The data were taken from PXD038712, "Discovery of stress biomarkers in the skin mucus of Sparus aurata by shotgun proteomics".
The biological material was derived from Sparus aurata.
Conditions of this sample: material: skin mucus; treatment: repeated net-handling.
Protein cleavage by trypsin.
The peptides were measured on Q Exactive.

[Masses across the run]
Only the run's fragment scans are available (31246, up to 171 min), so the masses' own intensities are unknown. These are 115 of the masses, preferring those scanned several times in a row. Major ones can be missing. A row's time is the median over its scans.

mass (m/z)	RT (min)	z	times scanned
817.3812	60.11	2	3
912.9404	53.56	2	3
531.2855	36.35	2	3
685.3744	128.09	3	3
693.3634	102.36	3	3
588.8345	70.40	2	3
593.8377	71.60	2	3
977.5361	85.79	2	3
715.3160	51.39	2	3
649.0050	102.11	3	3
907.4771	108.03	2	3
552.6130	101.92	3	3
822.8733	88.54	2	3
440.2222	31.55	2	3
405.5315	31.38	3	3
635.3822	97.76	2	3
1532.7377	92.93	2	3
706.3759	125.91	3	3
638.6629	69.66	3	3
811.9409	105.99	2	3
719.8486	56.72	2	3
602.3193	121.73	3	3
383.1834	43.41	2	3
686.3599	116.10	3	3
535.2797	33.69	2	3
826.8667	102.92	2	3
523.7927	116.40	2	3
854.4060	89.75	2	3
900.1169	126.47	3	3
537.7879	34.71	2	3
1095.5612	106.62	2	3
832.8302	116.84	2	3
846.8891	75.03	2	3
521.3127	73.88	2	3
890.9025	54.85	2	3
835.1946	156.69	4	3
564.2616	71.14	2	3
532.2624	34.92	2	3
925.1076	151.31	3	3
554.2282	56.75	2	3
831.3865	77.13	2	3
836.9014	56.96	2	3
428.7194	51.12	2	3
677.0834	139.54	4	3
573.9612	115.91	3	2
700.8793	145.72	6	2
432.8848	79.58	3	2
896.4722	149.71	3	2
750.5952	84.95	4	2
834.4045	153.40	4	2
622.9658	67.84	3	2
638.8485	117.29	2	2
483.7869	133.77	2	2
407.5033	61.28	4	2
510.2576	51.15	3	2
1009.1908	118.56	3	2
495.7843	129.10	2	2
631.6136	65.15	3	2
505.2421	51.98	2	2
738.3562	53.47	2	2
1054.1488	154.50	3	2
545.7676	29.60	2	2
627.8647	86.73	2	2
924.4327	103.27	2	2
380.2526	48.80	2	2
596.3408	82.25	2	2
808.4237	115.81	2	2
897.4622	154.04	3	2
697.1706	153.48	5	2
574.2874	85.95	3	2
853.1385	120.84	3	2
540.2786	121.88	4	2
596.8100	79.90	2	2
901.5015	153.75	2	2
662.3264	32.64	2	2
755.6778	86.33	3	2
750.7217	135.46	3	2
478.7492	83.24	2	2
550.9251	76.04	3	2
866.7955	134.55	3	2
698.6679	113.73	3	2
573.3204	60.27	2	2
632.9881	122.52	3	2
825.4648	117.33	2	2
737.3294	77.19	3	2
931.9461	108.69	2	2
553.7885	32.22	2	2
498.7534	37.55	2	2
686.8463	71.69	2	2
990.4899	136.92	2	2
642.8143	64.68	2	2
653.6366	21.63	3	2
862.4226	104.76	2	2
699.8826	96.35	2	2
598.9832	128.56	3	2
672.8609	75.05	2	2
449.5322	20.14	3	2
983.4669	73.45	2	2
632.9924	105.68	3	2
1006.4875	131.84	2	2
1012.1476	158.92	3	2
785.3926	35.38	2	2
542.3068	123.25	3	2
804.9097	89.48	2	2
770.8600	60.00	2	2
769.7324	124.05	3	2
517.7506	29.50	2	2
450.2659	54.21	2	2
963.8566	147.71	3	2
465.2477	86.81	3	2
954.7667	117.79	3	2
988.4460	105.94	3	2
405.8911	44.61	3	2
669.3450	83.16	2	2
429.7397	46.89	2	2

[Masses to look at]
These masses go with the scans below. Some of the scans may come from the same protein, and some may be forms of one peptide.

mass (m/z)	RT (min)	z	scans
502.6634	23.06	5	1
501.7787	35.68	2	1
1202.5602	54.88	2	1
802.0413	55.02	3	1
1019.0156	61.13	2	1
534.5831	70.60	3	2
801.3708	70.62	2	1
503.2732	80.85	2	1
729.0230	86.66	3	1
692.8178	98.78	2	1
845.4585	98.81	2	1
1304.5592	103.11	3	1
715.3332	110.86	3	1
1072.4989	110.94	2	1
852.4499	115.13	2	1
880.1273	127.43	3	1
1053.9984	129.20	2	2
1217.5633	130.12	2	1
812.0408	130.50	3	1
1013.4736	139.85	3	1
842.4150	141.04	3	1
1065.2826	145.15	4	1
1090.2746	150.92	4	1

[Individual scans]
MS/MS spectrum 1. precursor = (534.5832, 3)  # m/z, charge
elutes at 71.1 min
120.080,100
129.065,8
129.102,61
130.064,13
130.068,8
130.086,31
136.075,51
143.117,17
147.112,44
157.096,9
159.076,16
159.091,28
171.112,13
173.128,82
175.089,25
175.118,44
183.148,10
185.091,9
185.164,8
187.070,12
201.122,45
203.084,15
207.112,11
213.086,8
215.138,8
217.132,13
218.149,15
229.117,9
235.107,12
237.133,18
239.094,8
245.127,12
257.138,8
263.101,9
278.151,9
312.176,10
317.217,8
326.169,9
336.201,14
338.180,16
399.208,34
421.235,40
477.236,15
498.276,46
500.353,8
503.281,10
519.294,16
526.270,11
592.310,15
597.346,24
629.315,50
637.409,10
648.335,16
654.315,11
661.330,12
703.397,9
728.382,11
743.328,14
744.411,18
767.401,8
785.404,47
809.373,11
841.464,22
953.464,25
Fragment annotation:
y1 +R	175.118
y2 +H	312.176
y3 +S	399.208
y4 +V	498.276
y5 +M	629.315
y6 +V	728.382
y7 +G	785.404
b2 +MA	203.084
y7-18	767.401
y8-18	953.464
y8-18^2	477.236
a2	175.089
immonium W	159.091
Best match: MAQENGWGVMVSHR
Match probability: 99%
Other possibilities: n/a

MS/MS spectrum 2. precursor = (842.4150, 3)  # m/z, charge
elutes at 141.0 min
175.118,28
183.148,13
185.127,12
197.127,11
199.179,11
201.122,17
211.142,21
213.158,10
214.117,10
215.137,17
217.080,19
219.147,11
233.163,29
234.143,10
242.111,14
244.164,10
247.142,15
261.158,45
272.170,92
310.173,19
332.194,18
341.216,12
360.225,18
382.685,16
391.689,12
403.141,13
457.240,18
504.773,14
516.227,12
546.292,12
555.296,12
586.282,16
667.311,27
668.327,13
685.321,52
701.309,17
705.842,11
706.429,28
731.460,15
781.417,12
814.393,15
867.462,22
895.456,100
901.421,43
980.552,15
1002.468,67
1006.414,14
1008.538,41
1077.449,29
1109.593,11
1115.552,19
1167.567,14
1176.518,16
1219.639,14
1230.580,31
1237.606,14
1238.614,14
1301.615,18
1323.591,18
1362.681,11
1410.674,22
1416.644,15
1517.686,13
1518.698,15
Fragment annotation:
y2 +YK	310.173
y3 +F	457.240
y4 +E	586.282
y5 +D	701.309
y6 +L	814.393
y7 +S	901.421
y8 +T	1002.468
y9 +L	1115.552
y10 +D	1230.580
y11 +A	1301.615
y12 +D	1416.644
y13 +T	1517.686
b7	685.321
b8^2 +P	391.689
b9 +L	895.456
b10 +L	1008.538
b10^2	504.773
b11 +T	1109.593
b11^2	555.296
b14 +DAD	1410.674
b14^2	705.842
b7-18	667.311
b8-18^2	382.685
b11-18^2	546.292
a9	867.462
int. PL-28	183.148
int. LT-18	197.127
int. SL	201.122
int. PL	211.142
int. LT	215.137
int. TD	217.080
int. GSP	242.111
int. TDAD	403.141
y13 isotope	1518.698
Best match: RPDATGSPLLTDADLTSLDEFYK
Match probability: 99%
Other possibilities: n/a

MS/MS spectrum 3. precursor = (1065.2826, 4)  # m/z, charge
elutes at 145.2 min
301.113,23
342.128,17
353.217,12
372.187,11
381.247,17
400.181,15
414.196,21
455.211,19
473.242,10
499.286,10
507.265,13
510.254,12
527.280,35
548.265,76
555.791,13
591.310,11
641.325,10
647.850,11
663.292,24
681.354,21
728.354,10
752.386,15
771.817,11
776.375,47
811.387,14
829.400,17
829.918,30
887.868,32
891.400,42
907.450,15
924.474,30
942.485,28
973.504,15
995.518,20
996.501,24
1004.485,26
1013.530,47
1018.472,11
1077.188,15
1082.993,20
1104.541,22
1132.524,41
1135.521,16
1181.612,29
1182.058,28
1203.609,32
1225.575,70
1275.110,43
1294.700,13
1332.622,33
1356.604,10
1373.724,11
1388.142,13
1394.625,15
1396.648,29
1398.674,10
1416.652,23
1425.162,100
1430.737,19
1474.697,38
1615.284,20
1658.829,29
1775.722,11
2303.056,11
Fragment annotation:
y5	548.265
y6 +D	663.292
y7 +L	776.375
y8 +D	891.400
y9 +L	1004.485
y10 +M	1135.521
y12 +QM	1394.625
y17^2	1018.472
y18^2 +E	1082.993
y19^2 +V	1132.524
y20^2 +V	1182.058
y21^2 +S	1225.575
y22^2 +V	1275.110
y23^2 +D	1332.622
y24^2 +Q	1396.648
y25^2 +G	1425.162
y26^2 +V	1474.697
b4	414.196
b5 +I	527.280
b6 +N	641.325
b7 +S	728.354
b8 +T	829.400
b9 +I	942.485
b10 +A	1013.530
y3-18	372.187
y24-17^2	1388.142
y25-17^2	1416.652
b5-17	510.254
b8-18	811.387
b9-18	924.474
b10-18	995.518
b10-17	996.501
a5	499.286
int. GQD	301.113
int. VGQD	400.181
int. MLDL	473.242
Best match: AVENINSTIAP(ox)ALVGQDVSVVEQERIDQMMLDLDGTENK
Match probability: 90%
Other possibilities: n/a

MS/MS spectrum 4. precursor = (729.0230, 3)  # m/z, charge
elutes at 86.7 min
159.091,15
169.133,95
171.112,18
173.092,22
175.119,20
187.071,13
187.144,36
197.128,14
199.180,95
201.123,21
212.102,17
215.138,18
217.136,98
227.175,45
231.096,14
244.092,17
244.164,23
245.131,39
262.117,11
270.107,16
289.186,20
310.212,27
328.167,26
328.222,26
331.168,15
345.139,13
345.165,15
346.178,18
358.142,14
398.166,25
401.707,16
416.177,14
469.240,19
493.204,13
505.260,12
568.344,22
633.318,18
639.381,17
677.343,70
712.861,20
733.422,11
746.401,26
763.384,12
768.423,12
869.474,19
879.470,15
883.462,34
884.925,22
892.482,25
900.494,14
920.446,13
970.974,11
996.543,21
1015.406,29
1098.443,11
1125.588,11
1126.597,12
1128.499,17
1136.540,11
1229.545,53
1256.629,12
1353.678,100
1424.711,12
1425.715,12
Fragment annotation:
y3 +AAK	289.186
y5 +TD	505.260
y6 +Q	633.318
y7 +L	746.401
y8 +H	883.462
y9 +I	996.543
y10 +E	1125.588
y11 +M	1256.629
y12 +P	1353.678
y12^2	677.343
y13 +A	1424.711
y13^2	712.861
y14^2 +T	763.384
y17^2 +GGE	884.925
y18^2 +A	920.446
y19^2 +T	970.974
b2 +LM	245.131
b3 +T	346.178
y2-17	201.123
b3-18	328.167
a2	217.136
int. GGE	244.092
int. QTD	345.139
int. PME	358.142
int. QTDA	416.177
y10 isotope	1126.597
y13 isotope	1425.715
Best match: LMTAGGETAPMEIHLQTDAAK
Match probability: 99%
Other possibilities: n/a

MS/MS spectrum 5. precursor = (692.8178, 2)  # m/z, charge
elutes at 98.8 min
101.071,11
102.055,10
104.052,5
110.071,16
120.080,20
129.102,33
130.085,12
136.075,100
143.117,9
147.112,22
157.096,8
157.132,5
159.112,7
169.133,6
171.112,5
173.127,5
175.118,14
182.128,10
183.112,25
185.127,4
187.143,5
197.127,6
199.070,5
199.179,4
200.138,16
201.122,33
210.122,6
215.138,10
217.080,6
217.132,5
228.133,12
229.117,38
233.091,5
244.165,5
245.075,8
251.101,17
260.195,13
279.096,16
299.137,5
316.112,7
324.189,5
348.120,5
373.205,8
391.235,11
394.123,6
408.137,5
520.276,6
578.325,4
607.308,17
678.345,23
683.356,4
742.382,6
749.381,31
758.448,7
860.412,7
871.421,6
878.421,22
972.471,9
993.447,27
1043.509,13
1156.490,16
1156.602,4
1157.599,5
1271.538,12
Fragment annotation:
y1 +K	147.112
y2 +L	260.195
y3 +M	391.235
y4 +E	520.276
y5 +S	607.308
y6 +A	678.345
y7 +A	749.381
y8 +E	878.421
y9 +D	993.447
y11 +DY	1271.538
b2 +LD	229.117
y1-18	129.102
y1-17	130.085
y8-18	860.412
a2	201.122
int. SE-18	199.070
int. SE	217.080
int. DE	245.075
int. DY-28	251.101
int. DY	279.096
int. DEA	316.112
int. SEM	348.120
int. DYD	394.123
int. YDE	408.137
immonium E	102.055
immonium M	104.052
immonium Y	136.075
Best match: LDYDEAASEMLK
Match probability: 99%
Other possibilities: n/a

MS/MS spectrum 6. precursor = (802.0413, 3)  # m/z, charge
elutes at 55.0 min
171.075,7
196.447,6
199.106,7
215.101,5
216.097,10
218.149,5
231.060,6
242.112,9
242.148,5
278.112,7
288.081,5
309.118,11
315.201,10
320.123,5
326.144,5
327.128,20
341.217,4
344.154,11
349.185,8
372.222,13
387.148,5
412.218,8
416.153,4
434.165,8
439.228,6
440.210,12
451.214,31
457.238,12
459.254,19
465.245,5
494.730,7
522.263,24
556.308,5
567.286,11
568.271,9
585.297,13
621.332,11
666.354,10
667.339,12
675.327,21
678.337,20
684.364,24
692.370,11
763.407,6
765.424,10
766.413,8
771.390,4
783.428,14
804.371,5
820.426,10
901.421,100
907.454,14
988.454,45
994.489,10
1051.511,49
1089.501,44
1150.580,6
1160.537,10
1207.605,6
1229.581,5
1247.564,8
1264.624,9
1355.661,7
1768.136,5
Fragment annotation:
y2 +AK	218.149
y3 +P	315.201
y4 +G	372.222
y5 +S	459.254
y7 +SE	675.327
y8 +E	804.371
y9 +P	901.421
y9^2	451.214
y10 +S	988.454
y10^2	494.730
y11 +T	1089.501
y12 +A	1160.537
y13 +S	1247.564
b2 +QS	216.097
b3 +Q	344.154
b4 +L	457.238
b5 +Q	585.297
b6 +V	684.364
b7 +V	783.428
b3-18	326.144
b3-17	327.128
b4-18	439.228
b4-17	440.210
b5-18	567.286
b5-17	568.271
b6-18	666.354
b6-17	667.339
b7-18	765.424
int. VD	215.101
int. DD	231.060
int. SGP	242.112
int. QL	242.148
int. DDG	288.081
int. LQV	341.217
int. VDDG	387.148
Best match: QSQLQVVDDGSSATSPESESGPAK
Match probability: 99%
Other possibilities: n/a
Likely interfering peptide: SSYGGVGSSGAAVGGGGFK, charge 2, m/z 801.38; its peaks: y5 465.245, y6 522.263, y7 621.332, y8 692.370, y9 763.407, y10 820.426, y11 907.454, y12 994.489, y13 1051.511, y14 1150.580, y15 1207.605, y16 1264.624

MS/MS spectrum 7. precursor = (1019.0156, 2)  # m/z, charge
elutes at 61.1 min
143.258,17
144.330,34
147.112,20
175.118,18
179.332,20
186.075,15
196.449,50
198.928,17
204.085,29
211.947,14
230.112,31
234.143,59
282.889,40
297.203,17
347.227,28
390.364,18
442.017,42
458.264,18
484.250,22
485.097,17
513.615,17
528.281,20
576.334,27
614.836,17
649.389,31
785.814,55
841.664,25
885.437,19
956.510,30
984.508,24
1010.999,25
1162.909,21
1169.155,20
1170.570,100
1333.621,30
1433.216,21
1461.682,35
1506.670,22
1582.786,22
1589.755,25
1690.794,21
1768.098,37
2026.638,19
Fragment annotation:
y1 +K	147.112
y2 +S	234.143
y3 +I	347.227
y5 +QT	576.334
b8	885.437
b9 +V	984.508
b10^2 +A	528.281
b11 +D	1170.570
b12 +Y	1333.621
b13 +Q	1461.682
b14 +Q	1589.755
b15 +T	1690.794
b9-17^2	484.250
a9	956.510
Best match: RVEAAQETVADYQQTISK
Match probability: 99%
Other possibilities: n/a

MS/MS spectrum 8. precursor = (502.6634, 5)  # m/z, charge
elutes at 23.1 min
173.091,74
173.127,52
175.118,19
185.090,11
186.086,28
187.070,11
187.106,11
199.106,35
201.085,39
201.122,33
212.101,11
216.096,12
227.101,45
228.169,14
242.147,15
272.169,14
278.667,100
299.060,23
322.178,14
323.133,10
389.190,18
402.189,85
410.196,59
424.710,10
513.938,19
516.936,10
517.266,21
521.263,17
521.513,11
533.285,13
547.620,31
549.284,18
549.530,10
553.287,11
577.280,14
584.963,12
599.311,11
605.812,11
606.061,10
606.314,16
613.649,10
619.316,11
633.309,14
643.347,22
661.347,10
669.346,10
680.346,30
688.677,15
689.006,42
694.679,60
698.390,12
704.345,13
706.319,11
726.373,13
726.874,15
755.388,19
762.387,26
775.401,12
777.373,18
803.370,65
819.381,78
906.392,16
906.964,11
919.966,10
Fragment annotation: none
Best match: unknown

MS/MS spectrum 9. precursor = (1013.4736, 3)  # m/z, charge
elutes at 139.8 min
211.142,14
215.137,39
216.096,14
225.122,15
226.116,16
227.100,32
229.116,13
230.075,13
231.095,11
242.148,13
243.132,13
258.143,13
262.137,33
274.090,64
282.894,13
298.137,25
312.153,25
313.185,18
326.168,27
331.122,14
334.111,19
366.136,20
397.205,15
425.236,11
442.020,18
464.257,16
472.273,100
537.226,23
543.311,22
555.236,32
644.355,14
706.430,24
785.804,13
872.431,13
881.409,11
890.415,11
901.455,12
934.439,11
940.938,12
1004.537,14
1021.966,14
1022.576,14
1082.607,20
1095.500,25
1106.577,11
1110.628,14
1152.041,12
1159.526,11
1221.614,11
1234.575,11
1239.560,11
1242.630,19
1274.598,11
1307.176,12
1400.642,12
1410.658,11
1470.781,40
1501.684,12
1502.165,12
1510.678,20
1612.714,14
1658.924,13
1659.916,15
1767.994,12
Fragment annotation:
y2 +DK	262.137
y4 +PI	472.273
y9	1004.537
y11 +HT	1242.630
y18^2	1021.966
y19^2 +F	1095.500
y20^2 +I	1152.041
b2 +EL	243.132
b9	1159.526
b2-18	225.122
b5-18	555.236
a2	215.137
int. PID	326.168
int. DNT	331.122
Best match: ELDNTYIFYTSDNGYHTGQFSLPIDK
Match probability: 90%
Other possibilities: n/a

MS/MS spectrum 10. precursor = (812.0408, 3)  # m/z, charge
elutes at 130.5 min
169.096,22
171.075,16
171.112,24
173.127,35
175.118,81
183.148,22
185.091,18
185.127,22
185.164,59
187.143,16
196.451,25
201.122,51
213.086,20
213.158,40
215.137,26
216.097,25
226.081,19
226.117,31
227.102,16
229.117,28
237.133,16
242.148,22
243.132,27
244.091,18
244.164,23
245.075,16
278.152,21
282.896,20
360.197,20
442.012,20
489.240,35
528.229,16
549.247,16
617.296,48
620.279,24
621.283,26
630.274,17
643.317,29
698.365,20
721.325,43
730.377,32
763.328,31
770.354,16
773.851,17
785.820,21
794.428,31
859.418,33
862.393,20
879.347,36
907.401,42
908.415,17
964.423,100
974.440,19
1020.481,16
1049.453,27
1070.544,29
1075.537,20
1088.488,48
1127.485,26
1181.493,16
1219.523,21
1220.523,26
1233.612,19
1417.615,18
Fragment annotation:
y1 +R	175.118
y3 +NA	360.197
y4 +E	489.240
y5 +Q	617.296
y6 +L	730.377
y7 +E	859.418
y8 +D	974.440
y9 +N	1088.488
y10 +M	1219.523
b2-18	213.086
b5-18	528.229
b7-18	770.354
y10 isotope	1220.523
Best match: ETVTDLEAINEMNDELQENAR
Match probability: 90%
Other possibilities: n/a

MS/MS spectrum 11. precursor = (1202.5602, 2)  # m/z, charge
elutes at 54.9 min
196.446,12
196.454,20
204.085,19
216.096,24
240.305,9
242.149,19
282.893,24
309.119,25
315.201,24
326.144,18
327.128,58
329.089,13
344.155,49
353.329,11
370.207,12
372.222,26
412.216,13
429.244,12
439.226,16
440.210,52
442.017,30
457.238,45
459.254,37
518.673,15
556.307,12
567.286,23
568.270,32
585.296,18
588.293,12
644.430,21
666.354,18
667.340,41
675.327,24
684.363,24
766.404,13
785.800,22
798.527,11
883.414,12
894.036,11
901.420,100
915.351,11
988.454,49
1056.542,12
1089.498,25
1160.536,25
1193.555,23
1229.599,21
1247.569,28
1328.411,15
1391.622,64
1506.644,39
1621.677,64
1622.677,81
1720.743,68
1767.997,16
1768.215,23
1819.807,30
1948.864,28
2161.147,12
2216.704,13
Same neutral mass as scan 6, in a different charge state and at about the same time. Shared peaks include scan 6's y4, y5, y7, y9, y10, y11, y12 and y13.
Fragment annotation:
y3 +PAK	315.201
y4 +G	372.222
y5 +S	459.254
y6 +E	588.293
y7 +S	675.327
y9 +PE	901.420
y10 +S	988.454
y11 +T	1089.498
y12 +A	1160.536
y13 +S	1247.569
y15 +GS	1391.622
y16 +D	1506.644
y17 +D	1621.677
y18 +V	1720.743
y19 +V	1819.807
b2 +QS	216.096
b3 +Q	344.155
b4 +L	457.238
b5 +Q	585.296
b6 +V	684.363
y9-18	883.414
b3-18	326.144
b3-17	327.128
b4-18	439.226
b4-17	440.210
b5-18	567.286
b5-17	568.270
b6-18	666.354
b6-17	667.340
b7-17	766.404
a4	429.244
prec-18^2	1193.555
int. QL	242.149
int. QLQ	370.207
y17 isotope	1622.677
Best match: QSQLQVVDDGSSATSPESESGPAK
Match probability: 99%
Other possibilities: n/a

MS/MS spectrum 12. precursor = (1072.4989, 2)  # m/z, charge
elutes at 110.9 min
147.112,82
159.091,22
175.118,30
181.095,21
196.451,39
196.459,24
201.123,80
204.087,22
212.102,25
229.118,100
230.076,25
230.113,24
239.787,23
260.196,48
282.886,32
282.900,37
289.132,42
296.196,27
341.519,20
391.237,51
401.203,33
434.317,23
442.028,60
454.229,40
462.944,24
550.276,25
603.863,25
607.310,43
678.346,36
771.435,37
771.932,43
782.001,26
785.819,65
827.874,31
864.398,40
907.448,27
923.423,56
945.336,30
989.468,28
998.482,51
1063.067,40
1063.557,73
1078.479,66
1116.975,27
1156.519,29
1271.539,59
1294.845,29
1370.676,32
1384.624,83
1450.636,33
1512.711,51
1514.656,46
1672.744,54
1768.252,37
Against scan 5, the neutral mass is about 759.36 Da heavier. The peaks in common include scan 5's y1, y2, y3, y5, y6 and y11.
Fragment annotation:
y1 +K	147.112
y2 +L	260.196
y3 +M	391.237
y5 +SE	607.310
y6 +A	678.346
y10	1156.519
y11 +D	1271.539
y12 +L	1384.624
y13 +K	1512.711
y14 +C(cam)	1672.744
b2 +DL	229.118
b4 +AT	401.203
y14-18^2	827.874
b5-18	454.229
a2	201.123
int. AAS-18	212.102
int. AAS	230.113
Best match: DLATAC(cam)KLDYDEAASEMLK
Match probability: 99%
Other possibilities: n/a

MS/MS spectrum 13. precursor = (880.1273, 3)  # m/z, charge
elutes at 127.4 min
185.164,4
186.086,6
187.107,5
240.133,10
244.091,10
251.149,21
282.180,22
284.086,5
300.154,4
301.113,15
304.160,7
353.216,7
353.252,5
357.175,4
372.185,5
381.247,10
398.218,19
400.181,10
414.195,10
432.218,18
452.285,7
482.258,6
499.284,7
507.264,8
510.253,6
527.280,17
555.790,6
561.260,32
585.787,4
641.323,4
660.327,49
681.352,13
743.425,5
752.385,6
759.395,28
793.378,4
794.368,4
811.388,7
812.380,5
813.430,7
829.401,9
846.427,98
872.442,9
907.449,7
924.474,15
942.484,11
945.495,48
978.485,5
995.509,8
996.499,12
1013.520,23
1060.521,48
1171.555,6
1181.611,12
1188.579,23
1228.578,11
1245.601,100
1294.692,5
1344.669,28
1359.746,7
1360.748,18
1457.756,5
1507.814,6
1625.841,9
Compared with scan 3, this peptide measures about 1619.74 Da lighter. Recurring here: scan 3's b4, b5, b6, b8, b9 and b10.
Fragment annotation:
y2 +ER	304.160
y3 +Q	432.218
y4 +E	561.260
y5 +V	660.327
y6 +V	759.395
y7 +S	846.427
y8 +V	945.495
y9 +D	1060.521
y10 +Q	1188.579
y11 +G	1245.601
y12 +V	1344.669
y13 +L	1457.756
y15 +PA	1625.841
y15^2	813.430
b3 +AVE	300.154
b4 +N	414.195
b5 +I	527.280
b6 +N	641.323
b8 +ST	829.401
b9 +I	942.484
b10 +A	1013.520
b12 +PA	1181.611
b13 +L	1294.692
y10-17	1171.555
y10-18^2	585.787
y11-17	1228.578
b5-17	510.253
b8-18	811.388
b8-17	812.380
b9-18	924.474
b10-18	995.509
b10-17	996.499
a5	499.284
int. GQ	186.086
int. VS	187.107
int. APA	240.133
int. EN	244.091
int. IAP	282.180
int. GQD	301.113
int. IAPA	353.216
int. ENI	357.175
int. PALV	381.247
int. VGQD	400.181
Best match: AVENINSTIAPALVGQDVSVVEQER
Match probability: 99%
Other possibilities: n/a

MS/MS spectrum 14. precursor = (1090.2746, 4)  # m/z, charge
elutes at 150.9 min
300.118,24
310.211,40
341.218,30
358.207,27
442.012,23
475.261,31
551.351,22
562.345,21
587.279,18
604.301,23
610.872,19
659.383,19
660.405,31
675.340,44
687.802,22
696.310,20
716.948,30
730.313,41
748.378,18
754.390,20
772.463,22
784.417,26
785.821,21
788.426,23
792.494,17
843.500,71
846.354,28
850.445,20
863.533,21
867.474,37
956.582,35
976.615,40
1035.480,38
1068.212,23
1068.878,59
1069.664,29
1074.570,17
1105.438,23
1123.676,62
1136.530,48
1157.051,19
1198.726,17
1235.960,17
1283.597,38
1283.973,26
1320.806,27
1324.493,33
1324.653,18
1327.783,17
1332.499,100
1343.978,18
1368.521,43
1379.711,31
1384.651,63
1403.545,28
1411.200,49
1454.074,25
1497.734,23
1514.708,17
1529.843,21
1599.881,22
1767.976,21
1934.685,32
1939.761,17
Fragment annotation: none
Best match: unassigned

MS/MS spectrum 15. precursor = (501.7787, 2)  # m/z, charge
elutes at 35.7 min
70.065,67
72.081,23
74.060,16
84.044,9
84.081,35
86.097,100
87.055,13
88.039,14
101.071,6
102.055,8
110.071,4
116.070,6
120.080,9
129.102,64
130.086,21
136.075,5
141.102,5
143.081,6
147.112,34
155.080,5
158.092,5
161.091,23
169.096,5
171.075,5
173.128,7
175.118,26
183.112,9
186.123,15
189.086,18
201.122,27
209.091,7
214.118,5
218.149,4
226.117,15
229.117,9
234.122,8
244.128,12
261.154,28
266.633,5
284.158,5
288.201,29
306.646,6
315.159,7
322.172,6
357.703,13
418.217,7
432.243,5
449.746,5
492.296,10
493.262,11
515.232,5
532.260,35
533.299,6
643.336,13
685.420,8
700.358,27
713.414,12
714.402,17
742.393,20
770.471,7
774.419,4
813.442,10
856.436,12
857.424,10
Fragment annotation:
y1 +K	147.112
y2 +N	261.154
b3 +NFR	418.217
b4 +N	532.260
b4^2	266.633
b5^2 +P	315.159
b6 +L	742.393
b7 +N	856.436
y1-18	129.102
y1-17	130.086
y2-17	244.128
b4-17	515.232
b5-17^2	306.646
a1	87.055
a2	234.122
a6	714.402
prec-17^2	493.262
immonium P	70.065
immonium K-17	84.081
immonium L/I	86.097
immonium F	120.080
Best match: NFRNPLNK
Match probability: 99%
Other possibilities: n/a

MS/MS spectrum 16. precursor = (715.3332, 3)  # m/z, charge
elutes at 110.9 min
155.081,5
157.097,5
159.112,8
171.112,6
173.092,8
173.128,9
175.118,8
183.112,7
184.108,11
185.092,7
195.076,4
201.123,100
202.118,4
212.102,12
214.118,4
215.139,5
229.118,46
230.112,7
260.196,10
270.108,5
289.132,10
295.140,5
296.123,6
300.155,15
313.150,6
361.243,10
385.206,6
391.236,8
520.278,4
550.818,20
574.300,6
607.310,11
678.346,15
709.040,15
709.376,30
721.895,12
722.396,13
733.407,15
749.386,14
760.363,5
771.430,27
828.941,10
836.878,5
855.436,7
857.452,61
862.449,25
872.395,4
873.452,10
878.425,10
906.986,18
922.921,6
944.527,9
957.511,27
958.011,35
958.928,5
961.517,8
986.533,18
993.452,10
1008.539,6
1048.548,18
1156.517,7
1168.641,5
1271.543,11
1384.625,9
The same neutral mass as scan 12, in a different charge state and at about the same time. Recurring here: that scan's b2, y2, y3, y5, y6, y10, y11 and y12.
Fragment annotation:
y2 +LK	260.196
y3 +M	391.236
y4 +E	520.278
y5 +S	607.310
y6 +A	678.346
y7 +A	749.386
y8 +E	878.425
y9 +D	993.452
y10 +Y	1156.517
y11 +D	1271.543
y12 +L	1384.625
y14^2 +C(cam)K	836.878
y15^2 +A	872.395
y16^2 +T	922.921
b2 +DL	229.118
b3 +A	300.155
b7	760.363
b8 +L	873.452
b8-18	855.436
a2	201.123
int. AAS-18	212.102
int. AAS	230.112
Best match: DLATAC(cam)KLDYDEAASEMLK
Match probability: 99%
Other possibilities: n/a

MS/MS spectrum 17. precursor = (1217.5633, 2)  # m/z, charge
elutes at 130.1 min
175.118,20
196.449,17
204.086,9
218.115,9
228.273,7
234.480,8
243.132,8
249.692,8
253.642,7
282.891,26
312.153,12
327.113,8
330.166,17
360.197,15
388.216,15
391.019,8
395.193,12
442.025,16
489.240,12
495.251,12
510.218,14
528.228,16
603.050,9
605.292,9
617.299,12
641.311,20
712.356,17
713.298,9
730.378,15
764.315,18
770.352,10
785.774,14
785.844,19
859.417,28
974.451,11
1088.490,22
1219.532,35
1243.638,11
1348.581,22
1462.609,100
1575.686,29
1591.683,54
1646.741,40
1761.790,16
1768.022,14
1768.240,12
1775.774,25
Same neutral mass as scan 10, in a different charge state and at about the same time. The peaks in common include scan 10's y1, y3, y4, y5, y6, y8, y9 and y10.
Fragment annotation:
y1 +R	175.118
y3 +NA	360.197
y4 +E	489.240
y5 +Q	617.299
y6 +L	730.378
y8 +DE	974.451
y9 +N	1088.490
y10 +M	1219.532
y11 +E	1348.581
y12 +N	1462.609
y14 +AI	1646.741
y15 +E	1775.774
b3 +ETV	330.166
b8	859.417
b14	1575.686
b3-18	312.153
b5-18	528.228
b6-18	641.311
b7-18	770.352
int. LE	243.132
Best match: ETVTDLEAINEMNDELQENAR
Match probability: 90%
Other possibilities: n/a

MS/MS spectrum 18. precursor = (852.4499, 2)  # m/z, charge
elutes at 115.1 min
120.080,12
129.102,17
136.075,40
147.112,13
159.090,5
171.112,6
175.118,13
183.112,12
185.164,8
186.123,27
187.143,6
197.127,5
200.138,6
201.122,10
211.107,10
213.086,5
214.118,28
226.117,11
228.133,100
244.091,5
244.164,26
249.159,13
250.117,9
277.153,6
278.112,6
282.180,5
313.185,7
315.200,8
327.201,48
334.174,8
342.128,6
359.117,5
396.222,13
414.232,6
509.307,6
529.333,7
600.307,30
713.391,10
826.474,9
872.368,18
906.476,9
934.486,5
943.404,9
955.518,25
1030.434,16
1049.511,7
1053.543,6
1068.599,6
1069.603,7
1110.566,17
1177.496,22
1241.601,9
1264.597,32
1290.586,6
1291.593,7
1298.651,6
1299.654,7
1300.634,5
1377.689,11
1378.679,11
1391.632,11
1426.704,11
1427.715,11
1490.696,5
Fragment annotation:
y1 +K	147.112
y2 +P	244.164
y3 +A	315.200
y5 +TL	529.333
y8 +EFE	934.486
y9 +D	1049.511
y11 +SQ	1264.597
y12 +I	1377.689
b2 +LN	228.133
b3 +V	327.201
y1-18	129.102
b2-17	211.107
b5-18	509.307
a2	200.138
int. LAP	282.180
int. NVIS	414.232
immonium F	120.080
Best match: LNVISQDEFETLAPK
Match probability: 99%
Other possibilities: n/a
Likely interfering peptide: IYGADDIELLPEAQR, charge 2, m/z 851.93; its peaks: y1 175.118, b2 277.153, b3 334.174, y5 600.307, y6 713.391, y7 826.474, y8 955.518, y9 1068.599, y11 1298.651, y13 1426.704

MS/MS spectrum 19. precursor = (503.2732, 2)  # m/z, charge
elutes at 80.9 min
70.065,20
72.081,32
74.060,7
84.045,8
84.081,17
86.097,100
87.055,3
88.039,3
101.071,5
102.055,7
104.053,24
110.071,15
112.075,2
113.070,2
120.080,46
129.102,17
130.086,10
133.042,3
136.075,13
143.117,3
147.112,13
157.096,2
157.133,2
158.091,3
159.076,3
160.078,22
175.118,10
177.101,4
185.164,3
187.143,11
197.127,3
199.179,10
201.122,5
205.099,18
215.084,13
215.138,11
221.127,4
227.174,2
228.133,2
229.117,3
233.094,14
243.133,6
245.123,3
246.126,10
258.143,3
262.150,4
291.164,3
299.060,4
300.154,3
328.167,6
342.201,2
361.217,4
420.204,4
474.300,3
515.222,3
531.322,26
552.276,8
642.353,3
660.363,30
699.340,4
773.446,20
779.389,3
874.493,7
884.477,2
Fragment annotation:
y1 +R	175.118
y2 +S	262.150
y3 +V	361.217
y4 +L	474.300
y5 +G	531.322
y6 +E	660.363
y7 +I	773.446
y8 +T	874.493
b2 +MT	233.094
y1-17	158.091
y2-17	245.123
y6-18	642.353
b2-18	215.084
b3-18	328.167
a2	205.099
int. TI-28	187.143
int. TI-18	197.127
int. TI	215.138
int. IE	243.133
int. IEG	300.154
immonium V	72.081
immonium T	74.060
immonium E-18	84.045
immonium L/I	86.097
immonium E	102.055
immonium M	104.053
Best match: MTIEGLVSR
Match probability: 99%
Other possibilities: n/a

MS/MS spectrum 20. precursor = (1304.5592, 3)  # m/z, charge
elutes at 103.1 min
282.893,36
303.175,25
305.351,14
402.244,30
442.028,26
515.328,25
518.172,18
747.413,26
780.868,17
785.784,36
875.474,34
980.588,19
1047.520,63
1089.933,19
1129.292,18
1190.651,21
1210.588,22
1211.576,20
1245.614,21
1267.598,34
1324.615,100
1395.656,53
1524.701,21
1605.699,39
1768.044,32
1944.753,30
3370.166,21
Fragment annotation:
y2 +QR	303.175
y3 +V	402.244
y4 +L	515.328
y6 +TM	747.413
y7 +Q	875.474
y9 +GD	1047.520
y10 +Y	1210.588
y11 +G	1267.598
y12 +G	1324.615
y13 +A	1395.656
b5	518.172
b18	1944.753
Best match: DADTDSVNTMVVHEDEGEGGEAEQAGGYGDQTMLVQR isolated at M+1
Match probability: 65%
Other possibilities: DADTDSVNTMVVHEDEGEGGEAEQ(deam)AGGYGDQTMLVQR (20%)

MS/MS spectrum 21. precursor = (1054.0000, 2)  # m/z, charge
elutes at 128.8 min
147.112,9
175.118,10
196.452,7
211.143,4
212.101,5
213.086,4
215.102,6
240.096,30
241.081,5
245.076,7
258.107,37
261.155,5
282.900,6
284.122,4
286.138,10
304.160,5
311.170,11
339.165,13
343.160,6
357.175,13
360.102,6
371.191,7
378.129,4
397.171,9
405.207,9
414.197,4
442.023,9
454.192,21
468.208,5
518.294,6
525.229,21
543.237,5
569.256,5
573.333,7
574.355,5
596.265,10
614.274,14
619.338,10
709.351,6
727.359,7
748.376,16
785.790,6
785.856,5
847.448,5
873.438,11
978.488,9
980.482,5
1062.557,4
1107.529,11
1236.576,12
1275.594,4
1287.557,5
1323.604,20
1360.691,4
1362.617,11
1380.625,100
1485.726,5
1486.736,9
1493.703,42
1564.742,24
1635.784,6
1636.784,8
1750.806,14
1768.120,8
Fragment annotation:
y1 +R	175.118
y2 +E	304.160
y3 +T	405.207
y4 +L	518.294
y5 +T	619.338
y6 +E	748.376
y7 +V	847.448
y8 +M	978.488
y9 +E	1107.529
y10 +E	1236.576
y11 +S	1323.604
y12 +G	1380.625
y13 +L	1493.703
y14 +A	1564.742
y15 +A	1635.784
y16 +D	1750.806
b2 +EQ	258.107
b3 +V	357.175
b5 +DA	543.237
b6 +A	614.274
b7 +L	727.359
y12-18	1362.617
b2-18	240.096
b2-17	241.081
b3-18	339.165
b4-18	454.192
b5-18	525.229
b6-18	596.265
b7-18	709.351
int. VD	215.102
int. VDA	286.138
int. QVD	343.160
int. DAAL	371.191
int. QVDA	414.197
y15 isotope	1636.784
Best match: EQVDAALGSEEMVETLTER
Match probability: 99%
Other possibilities: n/a

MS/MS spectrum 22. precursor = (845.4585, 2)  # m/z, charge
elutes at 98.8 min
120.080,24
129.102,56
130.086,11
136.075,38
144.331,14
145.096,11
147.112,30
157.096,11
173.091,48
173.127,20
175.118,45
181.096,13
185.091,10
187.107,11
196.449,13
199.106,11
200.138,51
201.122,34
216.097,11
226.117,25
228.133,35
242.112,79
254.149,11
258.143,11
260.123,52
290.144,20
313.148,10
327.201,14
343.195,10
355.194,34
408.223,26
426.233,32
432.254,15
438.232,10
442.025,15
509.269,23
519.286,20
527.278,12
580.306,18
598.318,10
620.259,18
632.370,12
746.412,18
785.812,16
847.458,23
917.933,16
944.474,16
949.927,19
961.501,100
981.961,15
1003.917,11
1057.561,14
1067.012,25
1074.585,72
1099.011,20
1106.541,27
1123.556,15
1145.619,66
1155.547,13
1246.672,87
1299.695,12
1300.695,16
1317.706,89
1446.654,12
Fragment annotation:
y1 +R	175.118
y4 +SGI	432.254
y5 +S	519.286
y6 +L	632.370
y7 +N	746.412
y8 +T	847.458
y9 +N	961.501
y10 +L	1074.585
y11 +A	1145.619
y12 +T	1246.672
y13 +A	1317.706
b2 +TA	173.091
b3 +S	260.123
y9-17	944.474
y10-17	1057.561
y13-18	1299.695
b3-18	242.112
b4-18	355.194
b5-18	426.233
b6-18	527.278
b7-18	598.318
a2	145.096
int. SI-28	173.127
int. LN-28	200.138
int. SI	201.122
int. NT	216.097
int. LN	228.133
int. SGI	258.143
int. ASIA	343.195
y13-18 isotope	1300.695
Best match: TASIATALNTNLSSGIR
Match probability: 99%
Other possibilities: n/a

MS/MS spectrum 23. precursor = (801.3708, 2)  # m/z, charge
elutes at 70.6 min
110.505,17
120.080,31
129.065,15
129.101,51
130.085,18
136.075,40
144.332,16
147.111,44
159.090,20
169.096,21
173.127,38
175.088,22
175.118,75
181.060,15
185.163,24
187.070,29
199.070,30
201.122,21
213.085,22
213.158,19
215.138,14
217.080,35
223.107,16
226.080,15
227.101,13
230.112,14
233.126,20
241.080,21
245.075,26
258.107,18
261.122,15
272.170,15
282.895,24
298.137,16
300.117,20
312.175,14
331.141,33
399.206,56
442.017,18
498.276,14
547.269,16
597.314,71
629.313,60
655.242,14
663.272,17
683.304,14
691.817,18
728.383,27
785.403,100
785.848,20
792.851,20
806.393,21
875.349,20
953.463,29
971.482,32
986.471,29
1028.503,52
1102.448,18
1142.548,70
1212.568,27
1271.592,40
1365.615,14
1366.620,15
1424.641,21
Same neutral mass as scan 1, at another charge and at about the same time. Recurring here: that scan's y1, y2, y3, y4, y5, y6 and y7.
Fragment annotation:
y1 +R	175.118
y2 +H	312.175
y3 +S	399.206
y4 +V	498.276
y5 +M	629.313
y6 +V	728.383
y7 +G	785.403
y8 +W	971.482
y9 +G	1028.503
y10 +N	1142.548
y11 +E	1271.592
b3 +MAQ	331.141
y8-18	953.463
y12-17^2	691.817
a2	175.088
prec-17^2	792.851
immonium W	159.090
Best match: MAQENGWGVMVSHR
Match probability: 99%
Other possibilities: n/a

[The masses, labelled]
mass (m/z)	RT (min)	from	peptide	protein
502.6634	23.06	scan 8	unknown	-
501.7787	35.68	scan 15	NFRNPLNK	eno1b
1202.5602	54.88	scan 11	QSQLQVVDDGSSATSPESESGPAK	DCTN1
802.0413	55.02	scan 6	QSQLQVVDDGSSATSPESESGPAK	DCTN1
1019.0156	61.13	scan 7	RVEAAQETVADYQQTISK	DCTN1
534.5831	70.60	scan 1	MAQENGWGVMVSHR	eno1b
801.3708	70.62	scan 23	MAQENGWGVMVSHR	eno1b
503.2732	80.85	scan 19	MTIEGLVSR	DCTN1
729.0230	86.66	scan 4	LMTAGGETAPMEIHLQTDAAK	TRAP1
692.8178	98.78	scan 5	LDYDEAASEMLK	st13
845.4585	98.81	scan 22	TASIATALNTNLSSGIR	MINK1
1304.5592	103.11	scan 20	DADTDSVNTMVVHEDEGEGGEAEQAGGYGDQTMLVQR isolated at M+1 (uncertain)	MINK1
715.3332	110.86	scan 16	DLATAC(cam)KLDYDEAASEMLK	st13
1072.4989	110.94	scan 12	DLATAC(cam)KLDYDEAASEMLK	st13
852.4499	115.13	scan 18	LNVISQDEFETLAPK	larp1b
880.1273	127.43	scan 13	AVENINSTIAPALVGQDVSVVEQER	eno1b
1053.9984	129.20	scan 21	EQVDAALGSEEMVETLTER	DCTN1
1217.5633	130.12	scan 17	ETVTDLEAINEMNDELQENAR	DCTN1
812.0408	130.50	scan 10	ETVTDLEAINEMNDELQENAR	DCTN1
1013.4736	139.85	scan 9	ELDNTYIFYTSDNGYHTGQFSLPIDK	gnsb
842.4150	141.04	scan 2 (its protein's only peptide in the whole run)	RPDATGSPLLTDADLTSLDEFYK	CAPRIN1 (rests on one peptide)
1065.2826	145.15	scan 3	AVENINSTIAP(ox)ALVGQDVSVVEQERIDQMMLDLDGTENK	eno1b
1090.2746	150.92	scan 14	unknown	-

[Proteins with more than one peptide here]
- Scans 1, 3, 13, 15 and 23: 4 peptides of phosphopyruvate hydratase (eno1b, A0A671XLL4). These scans cover residues 72-110, 366-379 and 434-441 of its 441 residues.
- Scans 5, 12 and 16: 2 peptides of ST13 Hsp70 interacting protein (st13, A0A671VZB6). These scans cover residues 209-227 of its 366 residues.
- Scans 6, 7, 10, 11, 17, 19 and 21: 5 peptides of Dynactin subunit 1 (DCTN1, A0A671VPS1). These scans cover residues 77-100, 417-435, 448-468, 491-508 and 1032-1040 of its 1261 residues.
- Scans 20 and 22: 2 peptides of non-specific serine/threonine protein kinase (MINK1, A0A671XY21). These scans cover residues 646-662 and 795-831 of its 1261 residues.